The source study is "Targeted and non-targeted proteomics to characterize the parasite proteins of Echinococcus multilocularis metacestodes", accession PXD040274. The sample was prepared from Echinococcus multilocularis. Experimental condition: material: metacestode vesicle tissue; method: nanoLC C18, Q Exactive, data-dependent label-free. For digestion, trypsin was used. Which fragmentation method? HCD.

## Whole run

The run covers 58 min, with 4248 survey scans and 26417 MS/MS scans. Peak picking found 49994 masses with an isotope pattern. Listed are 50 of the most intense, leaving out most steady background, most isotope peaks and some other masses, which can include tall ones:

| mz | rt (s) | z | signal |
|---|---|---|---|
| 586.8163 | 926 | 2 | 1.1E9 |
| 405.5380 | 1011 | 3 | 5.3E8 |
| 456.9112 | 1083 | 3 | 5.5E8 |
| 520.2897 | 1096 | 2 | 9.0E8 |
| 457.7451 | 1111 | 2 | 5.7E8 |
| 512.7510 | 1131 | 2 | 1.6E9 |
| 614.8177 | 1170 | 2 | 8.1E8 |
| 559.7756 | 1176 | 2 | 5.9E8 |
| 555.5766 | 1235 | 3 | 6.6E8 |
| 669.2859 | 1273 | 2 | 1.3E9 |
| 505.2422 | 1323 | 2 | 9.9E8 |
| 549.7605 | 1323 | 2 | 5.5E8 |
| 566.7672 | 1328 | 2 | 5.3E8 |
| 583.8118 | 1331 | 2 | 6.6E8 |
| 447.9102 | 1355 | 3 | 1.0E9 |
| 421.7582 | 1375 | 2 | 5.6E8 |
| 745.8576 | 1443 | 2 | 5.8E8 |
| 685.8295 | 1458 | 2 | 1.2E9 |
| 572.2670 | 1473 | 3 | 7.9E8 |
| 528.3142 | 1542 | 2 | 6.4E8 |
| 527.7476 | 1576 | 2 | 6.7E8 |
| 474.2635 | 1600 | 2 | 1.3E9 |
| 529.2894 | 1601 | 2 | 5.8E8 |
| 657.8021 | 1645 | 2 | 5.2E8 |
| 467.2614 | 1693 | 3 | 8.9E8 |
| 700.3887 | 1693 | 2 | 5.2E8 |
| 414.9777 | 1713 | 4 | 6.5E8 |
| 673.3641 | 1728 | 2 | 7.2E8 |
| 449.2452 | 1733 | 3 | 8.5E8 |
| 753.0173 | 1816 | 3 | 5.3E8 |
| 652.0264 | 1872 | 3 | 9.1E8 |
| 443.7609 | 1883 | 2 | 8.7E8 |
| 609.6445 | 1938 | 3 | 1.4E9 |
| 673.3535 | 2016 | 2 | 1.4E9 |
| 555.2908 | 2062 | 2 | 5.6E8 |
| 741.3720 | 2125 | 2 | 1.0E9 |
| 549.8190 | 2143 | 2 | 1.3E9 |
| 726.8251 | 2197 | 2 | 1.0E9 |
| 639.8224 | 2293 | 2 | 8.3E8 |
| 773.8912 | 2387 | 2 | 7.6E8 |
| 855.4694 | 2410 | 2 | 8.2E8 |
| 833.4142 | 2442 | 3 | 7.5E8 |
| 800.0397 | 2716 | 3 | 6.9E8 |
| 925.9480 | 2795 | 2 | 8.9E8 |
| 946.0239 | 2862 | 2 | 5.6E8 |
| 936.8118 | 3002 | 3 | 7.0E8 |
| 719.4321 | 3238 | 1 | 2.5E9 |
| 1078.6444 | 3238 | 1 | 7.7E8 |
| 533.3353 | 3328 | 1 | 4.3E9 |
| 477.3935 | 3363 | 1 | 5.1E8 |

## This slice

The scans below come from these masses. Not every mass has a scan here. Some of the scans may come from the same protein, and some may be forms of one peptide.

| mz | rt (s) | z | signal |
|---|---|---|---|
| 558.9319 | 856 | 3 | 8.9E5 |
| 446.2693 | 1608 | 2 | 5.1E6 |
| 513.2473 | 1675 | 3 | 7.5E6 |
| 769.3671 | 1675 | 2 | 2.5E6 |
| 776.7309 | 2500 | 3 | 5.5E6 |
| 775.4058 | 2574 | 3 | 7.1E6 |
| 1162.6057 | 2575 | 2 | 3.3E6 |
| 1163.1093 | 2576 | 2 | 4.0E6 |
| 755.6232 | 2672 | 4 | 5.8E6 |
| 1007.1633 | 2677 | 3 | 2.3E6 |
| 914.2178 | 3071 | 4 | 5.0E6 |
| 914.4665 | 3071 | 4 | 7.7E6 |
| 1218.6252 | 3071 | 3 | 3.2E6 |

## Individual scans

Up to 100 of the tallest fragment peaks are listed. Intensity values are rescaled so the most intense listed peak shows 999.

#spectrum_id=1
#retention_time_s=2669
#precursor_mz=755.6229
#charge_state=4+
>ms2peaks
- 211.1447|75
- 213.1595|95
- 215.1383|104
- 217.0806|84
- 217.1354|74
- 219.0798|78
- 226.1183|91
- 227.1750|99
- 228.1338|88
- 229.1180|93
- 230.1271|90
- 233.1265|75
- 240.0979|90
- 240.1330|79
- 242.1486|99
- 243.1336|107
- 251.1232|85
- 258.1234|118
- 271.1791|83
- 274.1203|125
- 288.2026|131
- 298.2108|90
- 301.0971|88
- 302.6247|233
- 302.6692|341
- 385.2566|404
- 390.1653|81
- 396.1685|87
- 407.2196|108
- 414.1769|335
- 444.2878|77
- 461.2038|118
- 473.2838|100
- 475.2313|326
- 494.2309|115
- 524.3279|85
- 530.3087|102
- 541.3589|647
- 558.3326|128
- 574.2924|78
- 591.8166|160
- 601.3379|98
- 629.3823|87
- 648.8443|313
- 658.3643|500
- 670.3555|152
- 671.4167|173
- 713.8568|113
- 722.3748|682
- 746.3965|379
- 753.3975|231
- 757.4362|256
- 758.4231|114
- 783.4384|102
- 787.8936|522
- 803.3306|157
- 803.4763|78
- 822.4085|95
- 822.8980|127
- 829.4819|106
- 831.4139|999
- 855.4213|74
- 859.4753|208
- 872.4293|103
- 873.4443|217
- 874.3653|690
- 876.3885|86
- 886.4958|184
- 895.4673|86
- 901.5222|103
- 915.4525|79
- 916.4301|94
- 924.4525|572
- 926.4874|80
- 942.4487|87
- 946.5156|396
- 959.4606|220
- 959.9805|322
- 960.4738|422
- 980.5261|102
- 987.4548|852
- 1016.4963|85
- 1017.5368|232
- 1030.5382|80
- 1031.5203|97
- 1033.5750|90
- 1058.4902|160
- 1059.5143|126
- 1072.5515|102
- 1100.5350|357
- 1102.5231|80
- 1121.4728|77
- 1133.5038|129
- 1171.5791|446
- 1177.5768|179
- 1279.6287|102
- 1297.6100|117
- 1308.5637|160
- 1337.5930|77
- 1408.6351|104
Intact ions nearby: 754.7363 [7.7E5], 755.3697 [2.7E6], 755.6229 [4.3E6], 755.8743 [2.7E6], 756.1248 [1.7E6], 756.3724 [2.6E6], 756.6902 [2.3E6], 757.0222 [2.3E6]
Peak assignments:
- y14 2+, 831.41
- b8, 987.45
- b7, 874.37
- y12 2+, 722.37
- y4, 541.36
- y15 2+, 924.45
- y13 2+, 787.89
- b10, 1171.58
- y16 2+ isotope, 960.47
- y3, 385.26
- b9, 1100.54
- b3, 414.18
- y16 2+, 959.98
- y11 2+, 648.84
- y6-NH3, 753.40
- a8, 959.46
- y10 2+, 591.82
- b6, 803.33
- y2, 288.20
- y14-NH3 2+, 822.90
- internal WS, 274.12
- internal AW, 258.12
- internal PYEA, 461.20
- b8 2+, 494.23
- b12-H2O 2+, 713.86
- y8-NH3, 980.53
- y11-NH3, 1279.63
- a9, 1072.55
- internal LL, 227.18
- y14-H2O 2+, 822.41
- internal ALL, 298.21
- internal AW-CO, 230.13
- internal NI, 228.13
- b3-H2O, 396.17
- y17 2+, 1016.50
- y4-NH3, 524.33
- y4 2+, 271.18
- internal PYE, 390.17
- y15-H2O 2+, 915.45
- internal SM, 219.08
- internal PI, 211.14
Match: FEHPYEALLAWSMFNGQNINDRPIR as its M+1 isotope
Estimated confidence: 0.99
Protein: Hypothetical transcript (EmuJ_000264300, A0A087W2U5)

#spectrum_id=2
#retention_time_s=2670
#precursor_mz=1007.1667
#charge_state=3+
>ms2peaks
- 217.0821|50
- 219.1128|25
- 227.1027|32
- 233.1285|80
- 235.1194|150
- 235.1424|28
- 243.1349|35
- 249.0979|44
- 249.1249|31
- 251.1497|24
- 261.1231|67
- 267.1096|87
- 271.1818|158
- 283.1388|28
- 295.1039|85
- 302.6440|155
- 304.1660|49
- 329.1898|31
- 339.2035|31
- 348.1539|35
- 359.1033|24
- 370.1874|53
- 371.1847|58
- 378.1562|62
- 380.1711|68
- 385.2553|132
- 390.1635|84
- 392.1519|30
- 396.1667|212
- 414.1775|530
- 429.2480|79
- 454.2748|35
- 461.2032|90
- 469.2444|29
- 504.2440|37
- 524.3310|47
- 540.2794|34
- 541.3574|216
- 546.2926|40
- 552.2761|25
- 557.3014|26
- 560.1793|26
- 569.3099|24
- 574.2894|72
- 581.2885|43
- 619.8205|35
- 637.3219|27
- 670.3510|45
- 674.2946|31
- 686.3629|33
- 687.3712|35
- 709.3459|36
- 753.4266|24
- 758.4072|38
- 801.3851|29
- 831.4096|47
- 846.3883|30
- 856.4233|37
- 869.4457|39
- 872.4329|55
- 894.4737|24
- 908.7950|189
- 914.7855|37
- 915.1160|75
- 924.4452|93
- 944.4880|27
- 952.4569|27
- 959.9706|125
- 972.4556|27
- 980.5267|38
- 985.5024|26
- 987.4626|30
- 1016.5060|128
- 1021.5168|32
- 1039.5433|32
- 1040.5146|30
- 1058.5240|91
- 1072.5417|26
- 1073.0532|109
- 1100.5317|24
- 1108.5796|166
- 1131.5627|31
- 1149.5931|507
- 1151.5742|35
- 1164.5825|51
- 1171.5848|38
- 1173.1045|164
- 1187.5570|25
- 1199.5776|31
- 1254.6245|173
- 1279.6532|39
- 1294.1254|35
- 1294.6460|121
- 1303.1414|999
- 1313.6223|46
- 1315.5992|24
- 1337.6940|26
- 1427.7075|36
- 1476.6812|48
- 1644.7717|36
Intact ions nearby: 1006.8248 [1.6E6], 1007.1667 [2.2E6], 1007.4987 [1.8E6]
Peak assignments:
- y22 2+, 1303.14
- b3, 414.18
- y4, 541.36
- b3-H2O, 396.17
- y21 2+, 1254.62
- y19 2+, 1108.58
- y20 2+, 1173.10
- y4 2+, 271.18
- internal HP, 235.12
- y3, 385.26
- y17 2+, 1016.51
- y16 2+, 959.97
- y22-NH3 2+, 1294.65
- y18 2+, 1073.05
- y15 2+, 924.45
- internal PYEA, 461.20
- internal EH, 267.11
- internal PYE, 390.16
- internal PY-CO, 233.13
- y23 3+ isotope, 915.12
- internal PYEAL, 574.29
- internal PY, 261.12
- y20-NH3 2+, 1164.58
- y4-NH3, 524.33
- y14 2+, 831.41
- internal EH-H2O, 249.10
- y11-NH3, 1279.65
- y8-NH3, 980.53
- b10, 1171.58
- y23 3+, 914.79
- y14-NH3, 1644.77
- y24-NH3 2+, 1427.71
- internal PYEALL, 687.37
- y22-H2O 2+, 1294.13
- b5, 674.29
- a2, 249.12
- b8, 987.46
- a9, 1072.54
- b9, 1100.53
Match: FEHPYEALLAWSMFNGQNINDRPIR as its M+1 isotope
Estimated confidence: 0.90
Protein: Hypothetical transcript (EmuJ_000264300, A0A087W2U5)

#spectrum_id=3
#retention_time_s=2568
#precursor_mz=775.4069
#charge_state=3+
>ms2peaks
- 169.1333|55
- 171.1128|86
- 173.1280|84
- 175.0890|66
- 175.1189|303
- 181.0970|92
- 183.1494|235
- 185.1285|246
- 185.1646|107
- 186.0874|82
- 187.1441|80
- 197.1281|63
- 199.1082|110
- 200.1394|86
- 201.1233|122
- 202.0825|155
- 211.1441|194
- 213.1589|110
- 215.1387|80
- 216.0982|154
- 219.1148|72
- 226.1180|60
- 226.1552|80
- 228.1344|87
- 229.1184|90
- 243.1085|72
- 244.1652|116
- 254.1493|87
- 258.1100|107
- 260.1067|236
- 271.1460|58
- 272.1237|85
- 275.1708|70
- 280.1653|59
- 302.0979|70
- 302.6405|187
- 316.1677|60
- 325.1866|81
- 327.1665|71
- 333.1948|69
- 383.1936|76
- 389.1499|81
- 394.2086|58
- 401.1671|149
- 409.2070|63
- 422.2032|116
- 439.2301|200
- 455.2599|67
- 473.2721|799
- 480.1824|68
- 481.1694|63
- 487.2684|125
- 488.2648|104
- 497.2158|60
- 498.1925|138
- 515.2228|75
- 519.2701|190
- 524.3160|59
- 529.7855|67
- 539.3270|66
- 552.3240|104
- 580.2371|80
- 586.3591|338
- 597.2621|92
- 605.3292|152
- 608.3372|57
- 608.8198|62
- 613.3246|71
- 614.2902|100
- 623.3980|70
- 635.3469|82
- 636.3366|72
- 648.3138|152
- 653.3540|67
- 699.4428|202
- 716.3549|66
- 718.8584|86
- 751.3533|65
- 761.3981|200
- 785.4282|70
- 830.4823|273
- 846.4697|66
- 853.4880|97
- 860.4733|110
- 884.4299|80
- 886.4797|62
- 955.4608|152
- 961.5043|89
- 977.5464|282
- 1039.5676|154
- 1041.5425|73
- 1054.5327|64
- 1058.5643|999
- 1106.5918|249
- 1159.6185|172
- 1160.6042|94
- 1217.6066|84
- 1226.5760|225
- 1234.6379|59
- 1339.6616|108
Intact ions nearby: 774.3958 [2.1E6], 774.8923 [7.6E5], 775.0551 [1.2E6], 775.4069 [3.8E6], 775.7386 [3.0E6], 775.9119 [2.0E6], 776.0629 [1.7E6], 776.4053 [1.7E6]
Peak assignments:
- y10, 1058.56
- y1, 175.12
- y7, 761.40
- internal PGVAN, 439.23
- y5, 519.27
- y11, 1159.62
- b2, 202.08
- y6, 648.31
- b6-NH3, 498.19
- y8, 860.47
- b7, 614.29
- b7-NH3, 597.26
- y9, 961.50
- internal VPG, 254.15
- internal GVA, 228.13
- internal AVPG, 325.19
- b6, 515.22
- y10-NH3, 1041.54
- internal NAG, 243.11
- y10 2+, 529.79
- b6-H2O, 497.22
Match: SNAGNAVPGVANLTPTVLEGMGVR
Estimated confidence: 0.90
Protein: Hypothetical transcript (EmuJ_000264300, A0A087W2U5)
Probable co-eluting peptide: LPIGDVATQFFADR (2+, m/z 775.41): b2 211.14, y7 884.43, y8 955.46, y9 1054.53, y11 1226.58, y12 1339.66

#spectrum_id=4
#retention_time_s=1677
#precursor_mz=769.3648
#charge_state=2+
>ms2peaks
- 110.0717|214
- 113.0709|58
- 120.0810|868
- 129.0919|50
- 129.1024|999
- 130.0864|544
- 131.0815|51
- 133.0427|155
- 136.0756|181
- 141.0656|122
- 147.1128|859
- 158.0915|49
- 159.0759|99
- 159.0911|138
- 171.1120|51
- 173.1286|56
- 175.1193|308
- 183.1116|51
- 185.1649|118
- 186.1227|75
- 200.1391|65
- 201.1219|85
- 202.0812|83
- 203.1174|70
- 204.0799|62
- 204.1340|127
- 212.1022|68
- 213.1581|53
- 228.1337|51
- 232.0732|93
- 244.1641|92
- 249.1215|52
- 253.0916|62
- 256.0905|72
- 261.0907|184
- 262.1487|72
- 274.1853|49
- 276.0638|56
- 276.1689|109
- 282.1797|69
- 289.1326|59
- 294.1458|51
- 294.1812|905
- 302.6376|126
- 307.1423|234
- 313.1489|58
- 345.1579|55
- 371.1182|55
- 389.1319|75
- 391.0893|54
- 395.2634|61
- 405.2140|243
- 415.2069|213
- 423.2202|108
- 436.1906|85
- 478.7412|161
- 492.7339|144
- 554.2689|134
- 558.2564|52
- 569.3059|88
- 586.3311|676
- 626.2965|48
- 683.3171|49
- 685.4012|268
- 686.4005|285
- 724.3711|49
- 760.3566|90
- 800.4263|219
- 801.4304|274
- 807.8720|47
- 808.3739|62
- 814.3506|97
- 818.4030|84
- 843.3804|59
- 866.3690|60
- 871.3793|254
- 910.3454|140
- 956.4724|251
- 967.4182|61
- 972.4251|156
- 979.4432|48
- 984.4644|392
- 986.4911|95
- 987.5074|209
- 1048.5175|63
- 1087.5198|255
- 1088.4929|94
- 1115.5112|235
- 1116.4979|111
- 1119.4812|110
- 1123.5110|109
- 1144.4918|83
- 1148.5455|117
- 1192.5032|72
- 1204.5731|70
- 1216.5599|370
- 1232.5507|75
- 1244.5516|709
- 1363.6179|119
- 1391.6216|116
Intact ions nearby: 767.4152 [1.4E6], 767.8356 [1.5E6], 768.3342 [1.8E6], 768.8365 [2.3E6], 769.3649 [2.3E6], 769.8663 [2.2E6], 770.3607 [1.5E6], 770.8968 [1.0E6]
Peak assignments:
- y1-H2O, 129.10
- y2, 294.18
- immonium F, 120.08
- y1, 147.11
- b12, 1244.55
- y1-NH3, 130.09
- b10, 984.46
- a12, 1216.56
- b9, 871.38
- a10, 956.47
- y3-H2O, 405.21
- b11, 1115.51
- b4, 415.21
- b10 2+, 492.73
- y4, 554.27
- a13, 1363.62
- b13, 1391.62
- y10, 1123.51
- y2-H2O, 276.17
- y3, 423.22
- b8, 814.35
- precursor-H2O 2+, 760.36
- b9 2+, 436.19
- b2, 202.08
- a9, 843.38
- b11 2+, 558.26
- y6, 724.37
- b7, 683.32
- b6, 626.30
Match: SNGRPNGMGLMEFK
Estimated confidence: 0.99
Protein: Hypothetical transcript (EmuJ_000264300, A0A087W2U5)

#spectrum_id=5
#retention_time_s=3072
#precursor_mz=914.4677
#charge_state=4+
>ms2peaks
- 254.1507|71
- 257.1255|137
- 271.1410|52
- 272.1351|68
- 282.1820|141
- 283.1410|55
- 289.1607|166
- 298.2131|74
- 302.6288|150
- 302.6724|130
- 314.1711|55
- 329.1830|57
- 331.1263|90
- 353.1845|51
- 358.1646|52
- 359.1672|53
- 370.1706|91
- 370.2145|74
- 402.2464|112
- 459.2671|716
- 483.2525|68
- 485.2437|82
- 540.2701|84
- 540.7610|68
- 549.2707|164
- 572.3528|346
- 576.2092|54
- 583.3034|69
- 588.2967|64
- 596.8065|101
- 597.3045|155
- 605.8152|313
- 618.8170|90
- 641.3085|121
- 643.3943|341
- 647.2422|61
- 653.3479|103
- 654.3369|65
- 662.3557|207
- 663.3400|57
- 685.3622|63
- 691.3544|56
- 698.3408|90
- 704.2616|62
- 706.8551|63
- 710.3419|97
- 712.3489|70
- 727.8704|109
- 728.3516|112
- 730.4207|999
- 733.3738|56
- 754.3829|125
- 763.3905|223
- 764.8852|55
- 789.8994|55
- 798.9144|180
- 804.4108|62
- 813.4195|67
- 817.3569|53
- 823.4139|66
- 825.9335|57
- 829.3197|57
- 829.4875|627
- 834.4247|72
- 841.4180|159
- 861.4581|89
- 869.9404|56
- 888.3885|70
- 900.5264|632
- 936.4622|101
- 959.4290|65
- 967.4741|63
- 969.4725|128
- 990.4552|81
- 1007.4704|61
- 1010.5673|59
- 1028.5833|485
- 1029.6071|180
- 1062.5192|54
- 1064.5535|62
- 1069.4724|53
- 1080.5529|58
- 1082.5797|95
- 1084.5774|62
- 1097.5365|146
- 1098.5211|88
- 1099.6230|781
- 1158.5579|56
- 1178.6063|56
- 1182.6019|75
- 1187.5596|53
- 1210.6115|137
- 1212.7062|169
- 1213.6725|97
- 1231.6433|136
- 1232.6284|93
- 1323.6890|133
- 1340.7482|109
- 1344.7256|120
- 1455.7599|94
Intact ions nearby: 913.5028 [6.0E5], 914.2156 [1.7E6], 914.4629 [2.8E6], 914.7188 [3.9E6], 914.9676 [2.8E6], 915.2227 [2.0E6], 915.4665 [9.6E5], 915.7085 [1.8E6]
Peak assignments:
- y7, 730.42
- y11, 1099.62
- y4, 459.27
- y9, 900.53
- y8, 829.49
- y10, 1028.58
- y5, 572.35
- y6, 643.39
- b11 2+, 605.82
- b14 2+, 763.39
- b12 2+, 662.36
- b15 2+, 798.91
- y12, 1212.71
- y2, 289.16
- b10 2+, 549.27
- b8, 841.42
- b11-NH3 2+, 597.30
- b10, 1097.54
- internal QQ, 257.13
- b11, 1210.61
- b12, 1323.69
- b9, 969.47
- b14-H2O 2+, 754.38
- b6, 641.31
- y3, 402.25
- y13, 1340.75
- b13 2+, 727.87
- b12-H2O 2+, 653.35
- b11-H2O 2+, 596.81
- y11-NH3, 1082.58
- internal PNAS, 370.17
- internal SQD, 331.13
- b10-H2O 2+, 540.27
- b9 2+, 485.24
- b16 2+, 834.42
- b10-NH3 2+, 540.76
- internal PNASI, 483.25
- y2-NH3, 272.14
- a8, 813.42
- b8-H2O, 823.41
- y10-H2O, 1010.57
- internal SIQ, 329.18
- b17 2+, 869.94
- b15-H2O 2+, 789.90
- internal PNA, 283.14
- b3, 359.17
- internal AQA, 271.14
Match: SRDPNASIQQLLMAAAAGGMSQDQIAQAVSALGLNR as its M+1 isotope
Estimated confidence: 0.95
Protein: Hypothetical transcript (EmuJ_000264300, A0A087W2U5)

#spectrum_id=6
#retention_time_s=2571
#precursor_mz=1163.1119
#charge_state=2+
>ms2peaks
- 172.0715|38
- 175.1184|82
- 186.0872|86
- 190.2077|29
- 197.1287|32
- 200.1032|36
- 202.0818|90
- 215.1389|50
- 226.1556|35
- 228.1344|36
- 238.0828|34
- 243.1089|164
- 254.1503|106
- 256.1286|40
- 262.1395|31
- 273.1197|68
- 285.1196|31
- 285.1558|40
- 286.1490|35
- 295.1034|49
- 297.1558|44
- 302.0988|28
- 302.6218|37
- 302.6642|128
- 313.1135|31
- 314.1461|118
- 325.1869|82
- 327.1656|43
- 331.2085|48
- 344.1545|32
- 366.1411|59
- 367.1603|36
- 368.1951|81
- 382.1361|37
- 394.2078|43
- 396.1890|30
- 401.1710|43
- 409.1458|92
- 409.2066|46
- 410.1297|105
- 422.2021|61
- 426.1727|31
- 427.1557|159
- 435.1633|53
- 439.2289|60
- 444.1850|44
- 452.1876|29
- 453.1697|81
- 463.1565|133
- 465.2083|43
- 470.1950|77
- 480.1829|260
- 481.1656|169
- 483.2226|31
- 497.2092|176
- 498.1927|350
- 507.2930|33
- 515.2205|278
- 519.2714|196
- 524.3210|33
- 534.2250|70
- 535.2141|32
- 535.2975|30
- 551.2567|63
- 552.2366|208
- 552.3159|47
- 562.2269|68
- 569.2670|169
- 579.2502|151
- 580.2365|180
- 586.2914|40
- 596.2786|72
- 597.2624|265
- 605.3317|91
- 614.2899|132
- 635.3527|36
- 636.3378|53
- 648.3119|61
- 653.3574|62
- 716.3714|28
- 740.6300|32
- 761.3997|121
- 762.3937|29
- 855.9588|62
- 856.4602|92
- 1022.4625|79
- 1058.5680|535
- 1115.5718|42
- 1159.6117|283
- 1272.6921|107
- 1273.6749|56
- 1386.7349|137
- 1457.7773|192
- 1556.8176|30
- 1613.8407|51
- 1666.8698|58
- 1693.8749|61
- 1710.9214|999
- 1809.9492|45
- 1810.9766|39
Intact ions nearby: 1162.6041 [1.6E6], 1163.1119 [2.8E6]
Peak assignments:
- y17, 1710.92
- y10, 1058.57
- b6-NH3, 498.19
- y11, 1159.61
- b6, 515.22
- b7-NH3, 597.26
- y5, 519.27
- y14, 1457.78
- b6-H2O, 497.21
- internal NAG, 243.11
- b5-NH3, 427.16
- y13, 1386.73
- b7, 614.29
- y7, 761.40
- internal AGNA, 314.15
- y12, 1272.69
- internal VPG, 254.15
- y17 2+ isotope, 856.46
- b2, 202.08
- internal NA, 186.09
- internal AVPG, 325.19
- y1, 175.12
- b7-H2O, 596.28
- b3, 273.12
- y17 2+, 855.96
- y17-NH3, 1693.87
- y6, 648.31
- internal PGVAN, 439.23
- internal LT, 215.14
- y3, 331.21
- internal PGVANL, 552.32
- b5, 444.19
- a7, 586.29
- internal NAV, 285.16
- internal GN, 172.07
- internal NL, 228.13
- internal VP, 197.13
- b4-NH3, 313.11
- b5-H2O, 426.17
Match: SNAGNAVPGVANLTPTVLEGMGVR as its M+1 isotope
Estimated confidence: 0.99
Protein: Hypothetical transcript (EmuJ_000264300, A0A087W2U5)

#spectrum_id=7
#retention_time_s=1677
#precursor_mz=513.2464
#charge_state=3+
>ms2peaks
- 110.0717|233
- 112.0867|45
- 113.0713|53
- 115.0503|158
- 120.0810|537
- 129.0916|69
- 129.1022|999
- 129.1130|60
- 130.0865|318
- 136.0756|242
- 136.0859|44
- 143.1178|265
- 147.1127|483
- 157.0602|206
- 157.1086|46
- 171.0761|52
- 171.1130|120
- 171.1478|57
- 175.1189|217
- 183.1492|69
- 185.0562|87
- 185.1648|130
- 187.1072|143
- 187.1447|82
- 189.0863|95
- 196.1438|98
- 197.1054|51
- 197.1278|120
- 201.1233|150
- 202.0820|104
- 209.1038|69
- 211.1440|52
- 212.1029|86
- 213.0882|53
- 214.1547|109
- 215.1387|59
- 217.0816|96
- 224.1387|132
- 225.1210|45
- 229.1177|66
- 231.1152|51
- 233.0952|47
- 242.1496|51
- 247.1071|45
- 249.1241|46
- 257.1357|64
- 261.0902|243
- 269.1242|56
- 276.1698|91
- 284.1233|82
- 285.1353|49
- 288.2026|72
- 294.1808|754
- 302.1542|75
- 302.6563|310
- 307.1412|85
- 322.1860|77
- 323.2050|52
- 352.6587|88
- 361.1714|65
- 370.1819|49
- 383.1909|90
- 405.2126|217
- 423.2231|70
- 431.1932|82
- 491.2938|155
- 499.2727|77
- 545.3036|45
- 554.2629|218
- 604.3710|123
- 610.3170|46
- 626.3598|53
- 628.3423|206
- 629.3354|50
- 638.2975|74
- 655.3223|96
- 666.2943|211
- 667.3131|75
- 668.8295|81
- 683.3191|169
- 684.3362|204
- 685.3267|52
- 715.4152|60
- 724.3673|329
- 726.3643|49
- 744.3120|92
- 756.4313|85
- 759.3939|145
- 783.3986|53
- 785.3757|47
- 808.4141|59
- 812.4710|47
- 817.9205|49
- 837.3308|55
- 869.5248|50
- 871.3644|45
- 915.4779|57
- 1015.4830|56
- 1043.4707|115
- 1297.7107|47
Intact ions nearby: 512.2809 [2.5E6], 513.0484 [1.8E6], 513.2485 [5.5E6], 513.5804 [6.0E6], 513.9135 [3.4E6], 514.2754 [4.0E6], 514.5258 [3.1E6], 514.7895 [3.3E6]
Same neutral mass as scan 4, at another charge and at about the same time. Shared peaks include that scan's b2, b7, y1, y2, y3, y4 and y6.
Peak assignments:
- y1-H2O, 129.10
- y2, 294.18
- immonium F, 120.08
- y1, 147.11
- y6, 724.37
- y1-NH3, 130.09
- y4, 554.26
- y3-H2O, 405.21
- b7-NH3, 666.29
- b7, 683.32
- b2, 202.08
- a7, 655.32
- y2-H2O, 276.17
- b2-NH3, 185.06
- internal GLME, 431.19
- y12 2+, 668.83
- internal MGL, 302.15
- y3, 423.22
- immonium R, 129.11
- y4-NH3 2+, 269.12
- immonium R-NH3, 112.09
Match: SNGRPNGMGLMEFK
Estimated confidence: 0.99
Protein: Hypothetical transcript (EmuJ_000264300, A0A087W2U5)

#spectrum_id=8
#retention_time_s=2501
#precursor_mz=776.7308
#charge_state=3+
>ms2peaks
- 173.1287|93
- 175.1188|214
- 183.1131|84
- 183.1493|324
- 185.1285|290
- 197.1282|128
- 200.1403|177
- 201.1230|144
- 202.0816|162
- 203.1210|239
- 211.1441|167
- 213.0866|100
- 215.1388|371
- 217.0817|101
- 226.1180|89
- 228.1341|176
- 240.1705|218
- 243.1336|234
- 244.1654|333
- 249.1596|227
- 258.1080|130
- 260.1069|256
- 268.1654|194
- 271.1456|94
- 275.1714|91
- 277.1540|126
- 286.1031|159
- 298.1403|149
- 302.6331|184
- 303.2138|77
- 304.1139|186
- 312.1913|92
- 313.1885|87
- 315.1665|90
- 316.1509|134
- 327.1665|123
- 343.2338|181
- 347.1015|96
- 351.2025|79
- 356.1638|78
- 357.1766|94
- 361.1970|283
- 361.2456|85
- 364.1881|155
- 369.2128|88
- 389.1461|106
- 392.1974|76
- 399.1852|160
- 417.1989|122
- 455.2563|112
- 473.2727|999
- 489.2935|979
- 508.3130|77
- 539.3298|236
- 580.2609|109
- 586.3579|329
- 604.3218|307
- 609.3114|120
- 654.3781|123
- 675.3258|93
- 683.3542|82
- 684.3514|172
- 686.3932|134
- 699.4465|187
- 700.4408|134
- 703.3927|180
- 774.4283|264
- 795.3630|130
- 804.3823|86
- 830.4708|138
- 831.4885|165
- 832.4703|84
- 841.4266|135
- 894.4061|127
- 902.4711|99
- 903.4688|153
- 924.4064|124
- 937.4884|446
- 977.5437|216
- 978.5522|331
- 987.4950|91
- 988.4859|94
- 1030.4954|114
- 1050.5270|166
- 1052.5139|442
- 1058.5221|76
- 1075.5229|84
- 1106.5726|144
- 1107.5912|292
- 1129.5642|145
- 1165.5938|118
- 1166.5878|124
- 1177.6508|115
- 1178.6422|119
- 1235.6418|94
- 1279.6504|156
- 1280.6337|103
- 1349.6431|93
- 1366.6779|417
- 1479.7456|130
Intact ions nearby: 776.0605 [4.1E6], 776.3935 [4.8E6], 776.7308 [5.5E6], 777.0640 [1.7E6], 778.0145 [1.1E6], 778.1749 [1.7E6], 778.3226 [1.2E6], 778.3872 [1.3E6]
Peak assignments:
- y3, 489.29
- y7, 937.49
- y8, 1052.51
- y11, 1366.68
- y4, 604.32
- y6, 774.43
- a3, 240.17
- b3, 268.17
- internal TDS, 304.11
- y5, 703.39
- b7, 684.35
- internal TDS-H2O, 286.10
- y10, 1279.65
- internal SLY, 364.19
- internal DSL-H2O, 298.14
- internal DSL, 316.15
- y12, 1479.75
- y9 isotope, 1166.59
- internal ITDS, 417.20
- y9, 1165.59
- y11-NH3, 1349.64
- y11-NH3 2+, 675.33
- internal PIT, 312.19
- internal ISN, 315.17
- b4, 369.21
- b4-H2O, 351.20
- y2, 303.21
Match: GPITDSLYISNLDYAVDWRK as its M+2 isotope
Estimated confidence: 0.99
Protein: Hypothetical transcript (EmuJ_000264300, A0A087W2U5)

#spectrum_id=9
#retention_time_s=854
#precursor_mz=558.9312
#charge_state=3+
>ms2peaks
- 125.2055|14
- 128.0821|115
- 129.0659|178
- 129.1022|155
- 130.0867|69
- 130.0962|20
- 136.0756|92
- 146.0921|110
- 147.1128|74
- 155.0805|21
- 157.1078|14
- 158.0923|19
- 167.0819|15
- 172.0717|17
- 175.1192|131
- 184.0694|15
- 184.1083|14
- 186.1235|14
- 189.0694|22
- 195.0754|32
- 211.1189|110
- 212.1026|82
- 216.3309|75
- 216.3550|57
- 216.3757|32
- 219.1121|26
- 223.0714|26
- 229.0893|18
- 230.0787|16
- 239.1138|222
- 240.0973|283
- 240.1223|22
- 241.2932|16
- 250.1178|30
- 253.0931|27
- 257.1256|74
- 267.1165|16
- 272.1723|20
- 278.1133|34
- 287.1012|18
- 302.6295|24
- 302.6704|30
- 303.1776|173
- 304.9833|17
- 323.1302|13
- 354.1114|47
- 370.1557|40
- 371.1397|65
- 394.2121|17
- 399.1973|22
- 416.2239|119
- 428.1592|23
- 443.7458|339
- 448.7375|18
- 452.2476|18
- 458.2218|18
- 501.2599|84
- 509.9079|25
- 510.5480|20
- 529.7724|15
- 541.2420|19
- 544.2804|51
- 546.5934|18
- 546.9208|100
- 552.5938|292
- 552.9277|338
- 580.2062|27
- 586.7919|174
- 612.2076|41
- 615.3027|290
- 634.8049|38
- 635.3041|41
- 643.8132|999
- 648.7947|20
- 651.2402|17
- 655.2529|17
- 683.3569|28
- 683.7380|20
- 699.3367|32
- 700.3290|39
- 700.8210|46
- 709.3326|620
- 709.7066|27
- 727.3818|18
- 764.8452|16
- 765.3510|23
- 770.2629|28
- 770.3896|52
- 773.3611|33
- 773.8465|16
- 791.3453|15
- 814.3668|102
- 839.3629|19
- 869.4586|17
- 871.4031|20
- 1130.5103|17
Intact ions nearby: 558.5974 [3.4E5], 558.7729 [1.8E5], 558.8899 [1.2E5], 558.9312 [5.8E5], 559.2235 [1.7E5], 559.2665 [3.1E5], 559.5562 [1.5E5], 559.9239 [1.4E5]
Peak assignments:
- y14 2+, 643.81
- y15 2+, 709.33
- y8 2+, 443.75
- precursor-H2O 3+ isotope, 552.93
- precursor-H2O 3+, 552.59
- y13 2+, 615.30
- b2-NH3, 240.10
- b2-H2O, 239.11
- y12 2+, 586.79
- y1, 175.12
- y4, 416.22
- y9 2+, 501.26
- b2, 257.13
- b3-NH3, 371.14
- y7-NH3, 770.39
- y5, 544.28
- y15-NH3 2+, 700.82
- y14-NH3 2+, 635.30
- b3-H2O, 370.16
- y15-H2O 2+, 700.33
- y14-H2O 2+, 634.80
- y16 2+, 773.36
- y6-NH3, 683.36
- y16-NH3 2+ isotope, 765.35
- b4-NH3, 428.16
- y4-NH3, 399.20
- internal MG, 189.07
- internal PG, 155.08
- y1-NH3, 158.09
- internal GGGD, 287.10
- y8-NH3, 869.46
- y7 2+, 394.21
- b12, 1130.51
- internal GGG, 172.07
- internal GGD, 230.08
- y16-NH3 2+, 764.85
- y10 2+, 529.77
- y1-H2O, 157.11
Match: QQMGGGGGDVSRQPGSR as its M+1 isotope
Estimated confidence: 0.99
Protein: Hypothetical transcript (EmuJ_000264300, A0A087W2U5)

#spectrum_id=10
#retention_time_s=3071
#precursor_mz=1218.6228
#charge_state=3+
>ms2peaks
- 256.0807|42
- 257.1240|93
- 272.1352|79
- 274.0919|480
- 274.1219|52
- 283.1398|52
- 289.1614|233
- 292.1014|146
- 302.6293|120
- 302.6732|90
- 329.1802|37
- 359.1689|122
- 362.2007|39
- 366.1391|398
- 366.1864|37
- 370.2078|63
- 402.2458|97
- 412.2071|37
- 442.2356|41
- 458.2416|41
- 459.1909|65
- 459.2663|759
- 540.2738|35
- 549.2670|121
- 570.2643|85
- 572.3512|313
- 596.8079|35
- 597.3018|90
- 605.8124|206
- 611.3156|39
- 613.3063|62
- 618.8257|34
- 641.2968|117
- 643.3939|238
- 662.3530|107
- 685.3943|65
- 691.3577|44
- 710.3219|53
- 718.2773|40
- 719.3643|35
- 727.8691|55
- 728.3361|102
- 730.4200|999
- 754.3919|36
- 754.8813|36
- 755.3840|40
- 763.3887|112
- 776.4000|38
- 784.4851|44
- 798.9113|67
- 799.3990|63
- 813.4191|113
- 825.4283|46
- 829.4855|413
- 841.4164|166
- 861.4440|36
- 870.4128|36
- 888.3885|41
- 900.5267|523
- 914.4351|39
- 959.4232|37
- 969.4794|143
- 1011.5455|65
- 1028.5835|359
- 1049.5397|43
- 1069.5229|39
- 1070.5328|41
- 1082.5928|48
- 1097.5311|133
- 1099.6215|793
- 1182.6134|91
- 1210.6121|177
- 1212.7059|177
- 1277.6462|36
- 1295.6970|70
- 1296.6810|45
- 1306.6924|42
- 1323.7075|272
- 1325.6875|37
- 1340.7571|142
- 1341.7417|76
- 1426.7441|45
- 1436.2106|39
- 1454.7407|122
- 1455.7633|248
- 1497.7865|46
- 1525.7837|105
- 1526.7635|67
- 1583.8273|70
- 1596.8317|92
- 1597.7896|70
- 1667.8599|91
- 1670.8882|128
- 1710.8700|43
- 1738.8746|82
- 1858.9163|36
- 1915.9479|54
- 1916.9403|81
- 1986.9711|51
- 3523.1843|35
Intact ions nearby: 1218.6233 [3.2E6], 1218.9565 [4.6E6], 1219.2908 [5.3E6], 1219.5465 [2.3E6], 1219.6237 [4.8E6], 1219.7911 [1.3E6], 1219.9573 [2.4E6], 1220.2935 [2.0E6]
Peak assignments:
- y7, 730.42
- y11, 1099.62
- y4, 459.27
- y9, 900.53
- y8, 829.49
- y10, 1028.58
- y5, 572.35
- b12, 1323.71
- y14, 1455.76
- y6, 643.39
- y2, 289.16
- b11 2+, 605.81
- b11, 1210.61
- y12, 1212.71
- b8, 841.42
- b9, 969.48
- y13, 1340.76
- b10, 1097.53
- y16, 1670.89
- b3, 359.17
- b13, 1454.74
- b10 2+, 549.27
- b6, 641.30
- a8, 813.42
- b14 2+, 763.39
- b12 2+, 662.35
- b14, 1525.78
- b7, 728.34
- y3, 402.25
- internal QQ, 257.12
- b15, 1596.83
- b16, 1667.86
- b11-NH3 2+, 597.30
- b5, 570.26
- b17, 1738.87
- y19 isotope, 1916.94
- y2-NH3, 272.14
- a12, 1295.70
- y15, 1583.83
- b15 2+, 798.91
- y10-NH3, 1011.55
- internal IQQ, 370.21
- a6, 613.31
- b13 2+, 727.87
- y19, 1915.95
- b7-H2O, 710.32
- internal PNA, 283.14
- internal MAA, 274.12
- y20, 1986.97
- y11-NH3, 1082.59
- a14, 1497.79
- b16-H2O 2+, 825.43
- a13, 1426.74
- b12-NH3, 1306.69
- y4-NH3, 442.24
- b14-NH3 2+ isotope, 755.38
- internal PNASIQ, 611.32
- b8-H2O 2+, 412.21
- internal SIQ, 329.18
- b17-NH3 2+, 861.44
- b14-NH3 2+, 754.88
- y18, 1858.92
- b14-H2O 2+, 754.39
- b11-H2O 2+, 596.81
- b13-NH3 2+, 719.36
- b10-H2O 2+, 540.27
Match: SRDPNASIQQLLMAAAAGGMSQDQIAQAVSALGLNR
Estimated confidence: 0.99
Protein: Hypothetical transcript (EmuJ_000264300, A0A087W2U5)

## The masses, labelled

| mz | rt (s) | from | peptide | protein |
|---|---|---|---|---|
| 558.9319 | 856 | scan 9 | QQMGGGGGDVSRQPGSR as its M+1 isotope | Hypothetical transcript (A0A087W2U5) |
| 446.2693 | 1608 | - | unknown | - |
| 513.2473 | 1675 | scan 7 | SNGRPNGMGLMEFK | Hypothetical transcript (A0A087W2U5) |
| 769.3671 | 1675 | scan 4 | SNGRPNGMGLMEFK | Hypothetical transcript (A0A087W2U5) |
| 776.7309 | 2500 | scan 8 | GPITDSLYISNLDYAVDWRK as its M+2 isotope | Hypothetical transcript (A0A087W2U5) |
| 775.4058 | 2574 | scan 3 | SNAGNAVPGVANLTPTVLEGMGVR | Hypothetical transcript (A0A087W2U5) |
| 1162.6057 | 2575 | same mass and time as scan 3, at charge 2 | SNAGNAVPGVANLTPTVLEGMGVR | Hypothetical transcript (A0A087W2U5) |
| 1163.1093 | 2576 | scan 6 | SNAGNAVPGVANLTPTVLEGMGVR as its M+1 isotope | Hypothetical transcript (A0A087W2U5) |
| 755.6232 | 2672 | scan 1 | FEHPYEALLAWSMFNGQNINDRPIR as its M+1 isotope | Hypothetical transcript (A0A087W2U5) |
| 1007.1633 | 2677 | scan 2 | FEHPYEALLAWSMFNGQNINDRPIR as its M+1 isotope | Hypothetical transcript (A0A087W2U5) |
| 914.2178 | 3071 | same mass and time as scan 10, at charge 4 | SRDPNASIQQLLMAAAAGGMSQDQIAQAVSALGLNR | Hypothetical transcript (A0A087W2U5) |
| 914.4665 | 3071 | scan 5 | SRDPNASIQQLLMAAAAGGMSQDQIAQAVSALGLNR as its M+1 isotope | Hypothetical transcript (A0A087W2U5) |
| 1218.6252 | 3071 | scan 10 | SRDPNASIQQLLMAAAAGGMSQDQIAQAVSALGLNR | Hypothetical transcript (A0A087W2U5) |

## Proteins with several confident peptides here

- Scans 1, 2, 3, 4, 5, 6, 7, 8, 9 and 10: 6 peptides of Hypothetical transcript (EmuJ_000264300, A0A087W2U5). These scans cover residues 70-83, 152-195, 227-251, 428-463 and 523-539 of its 556 residues.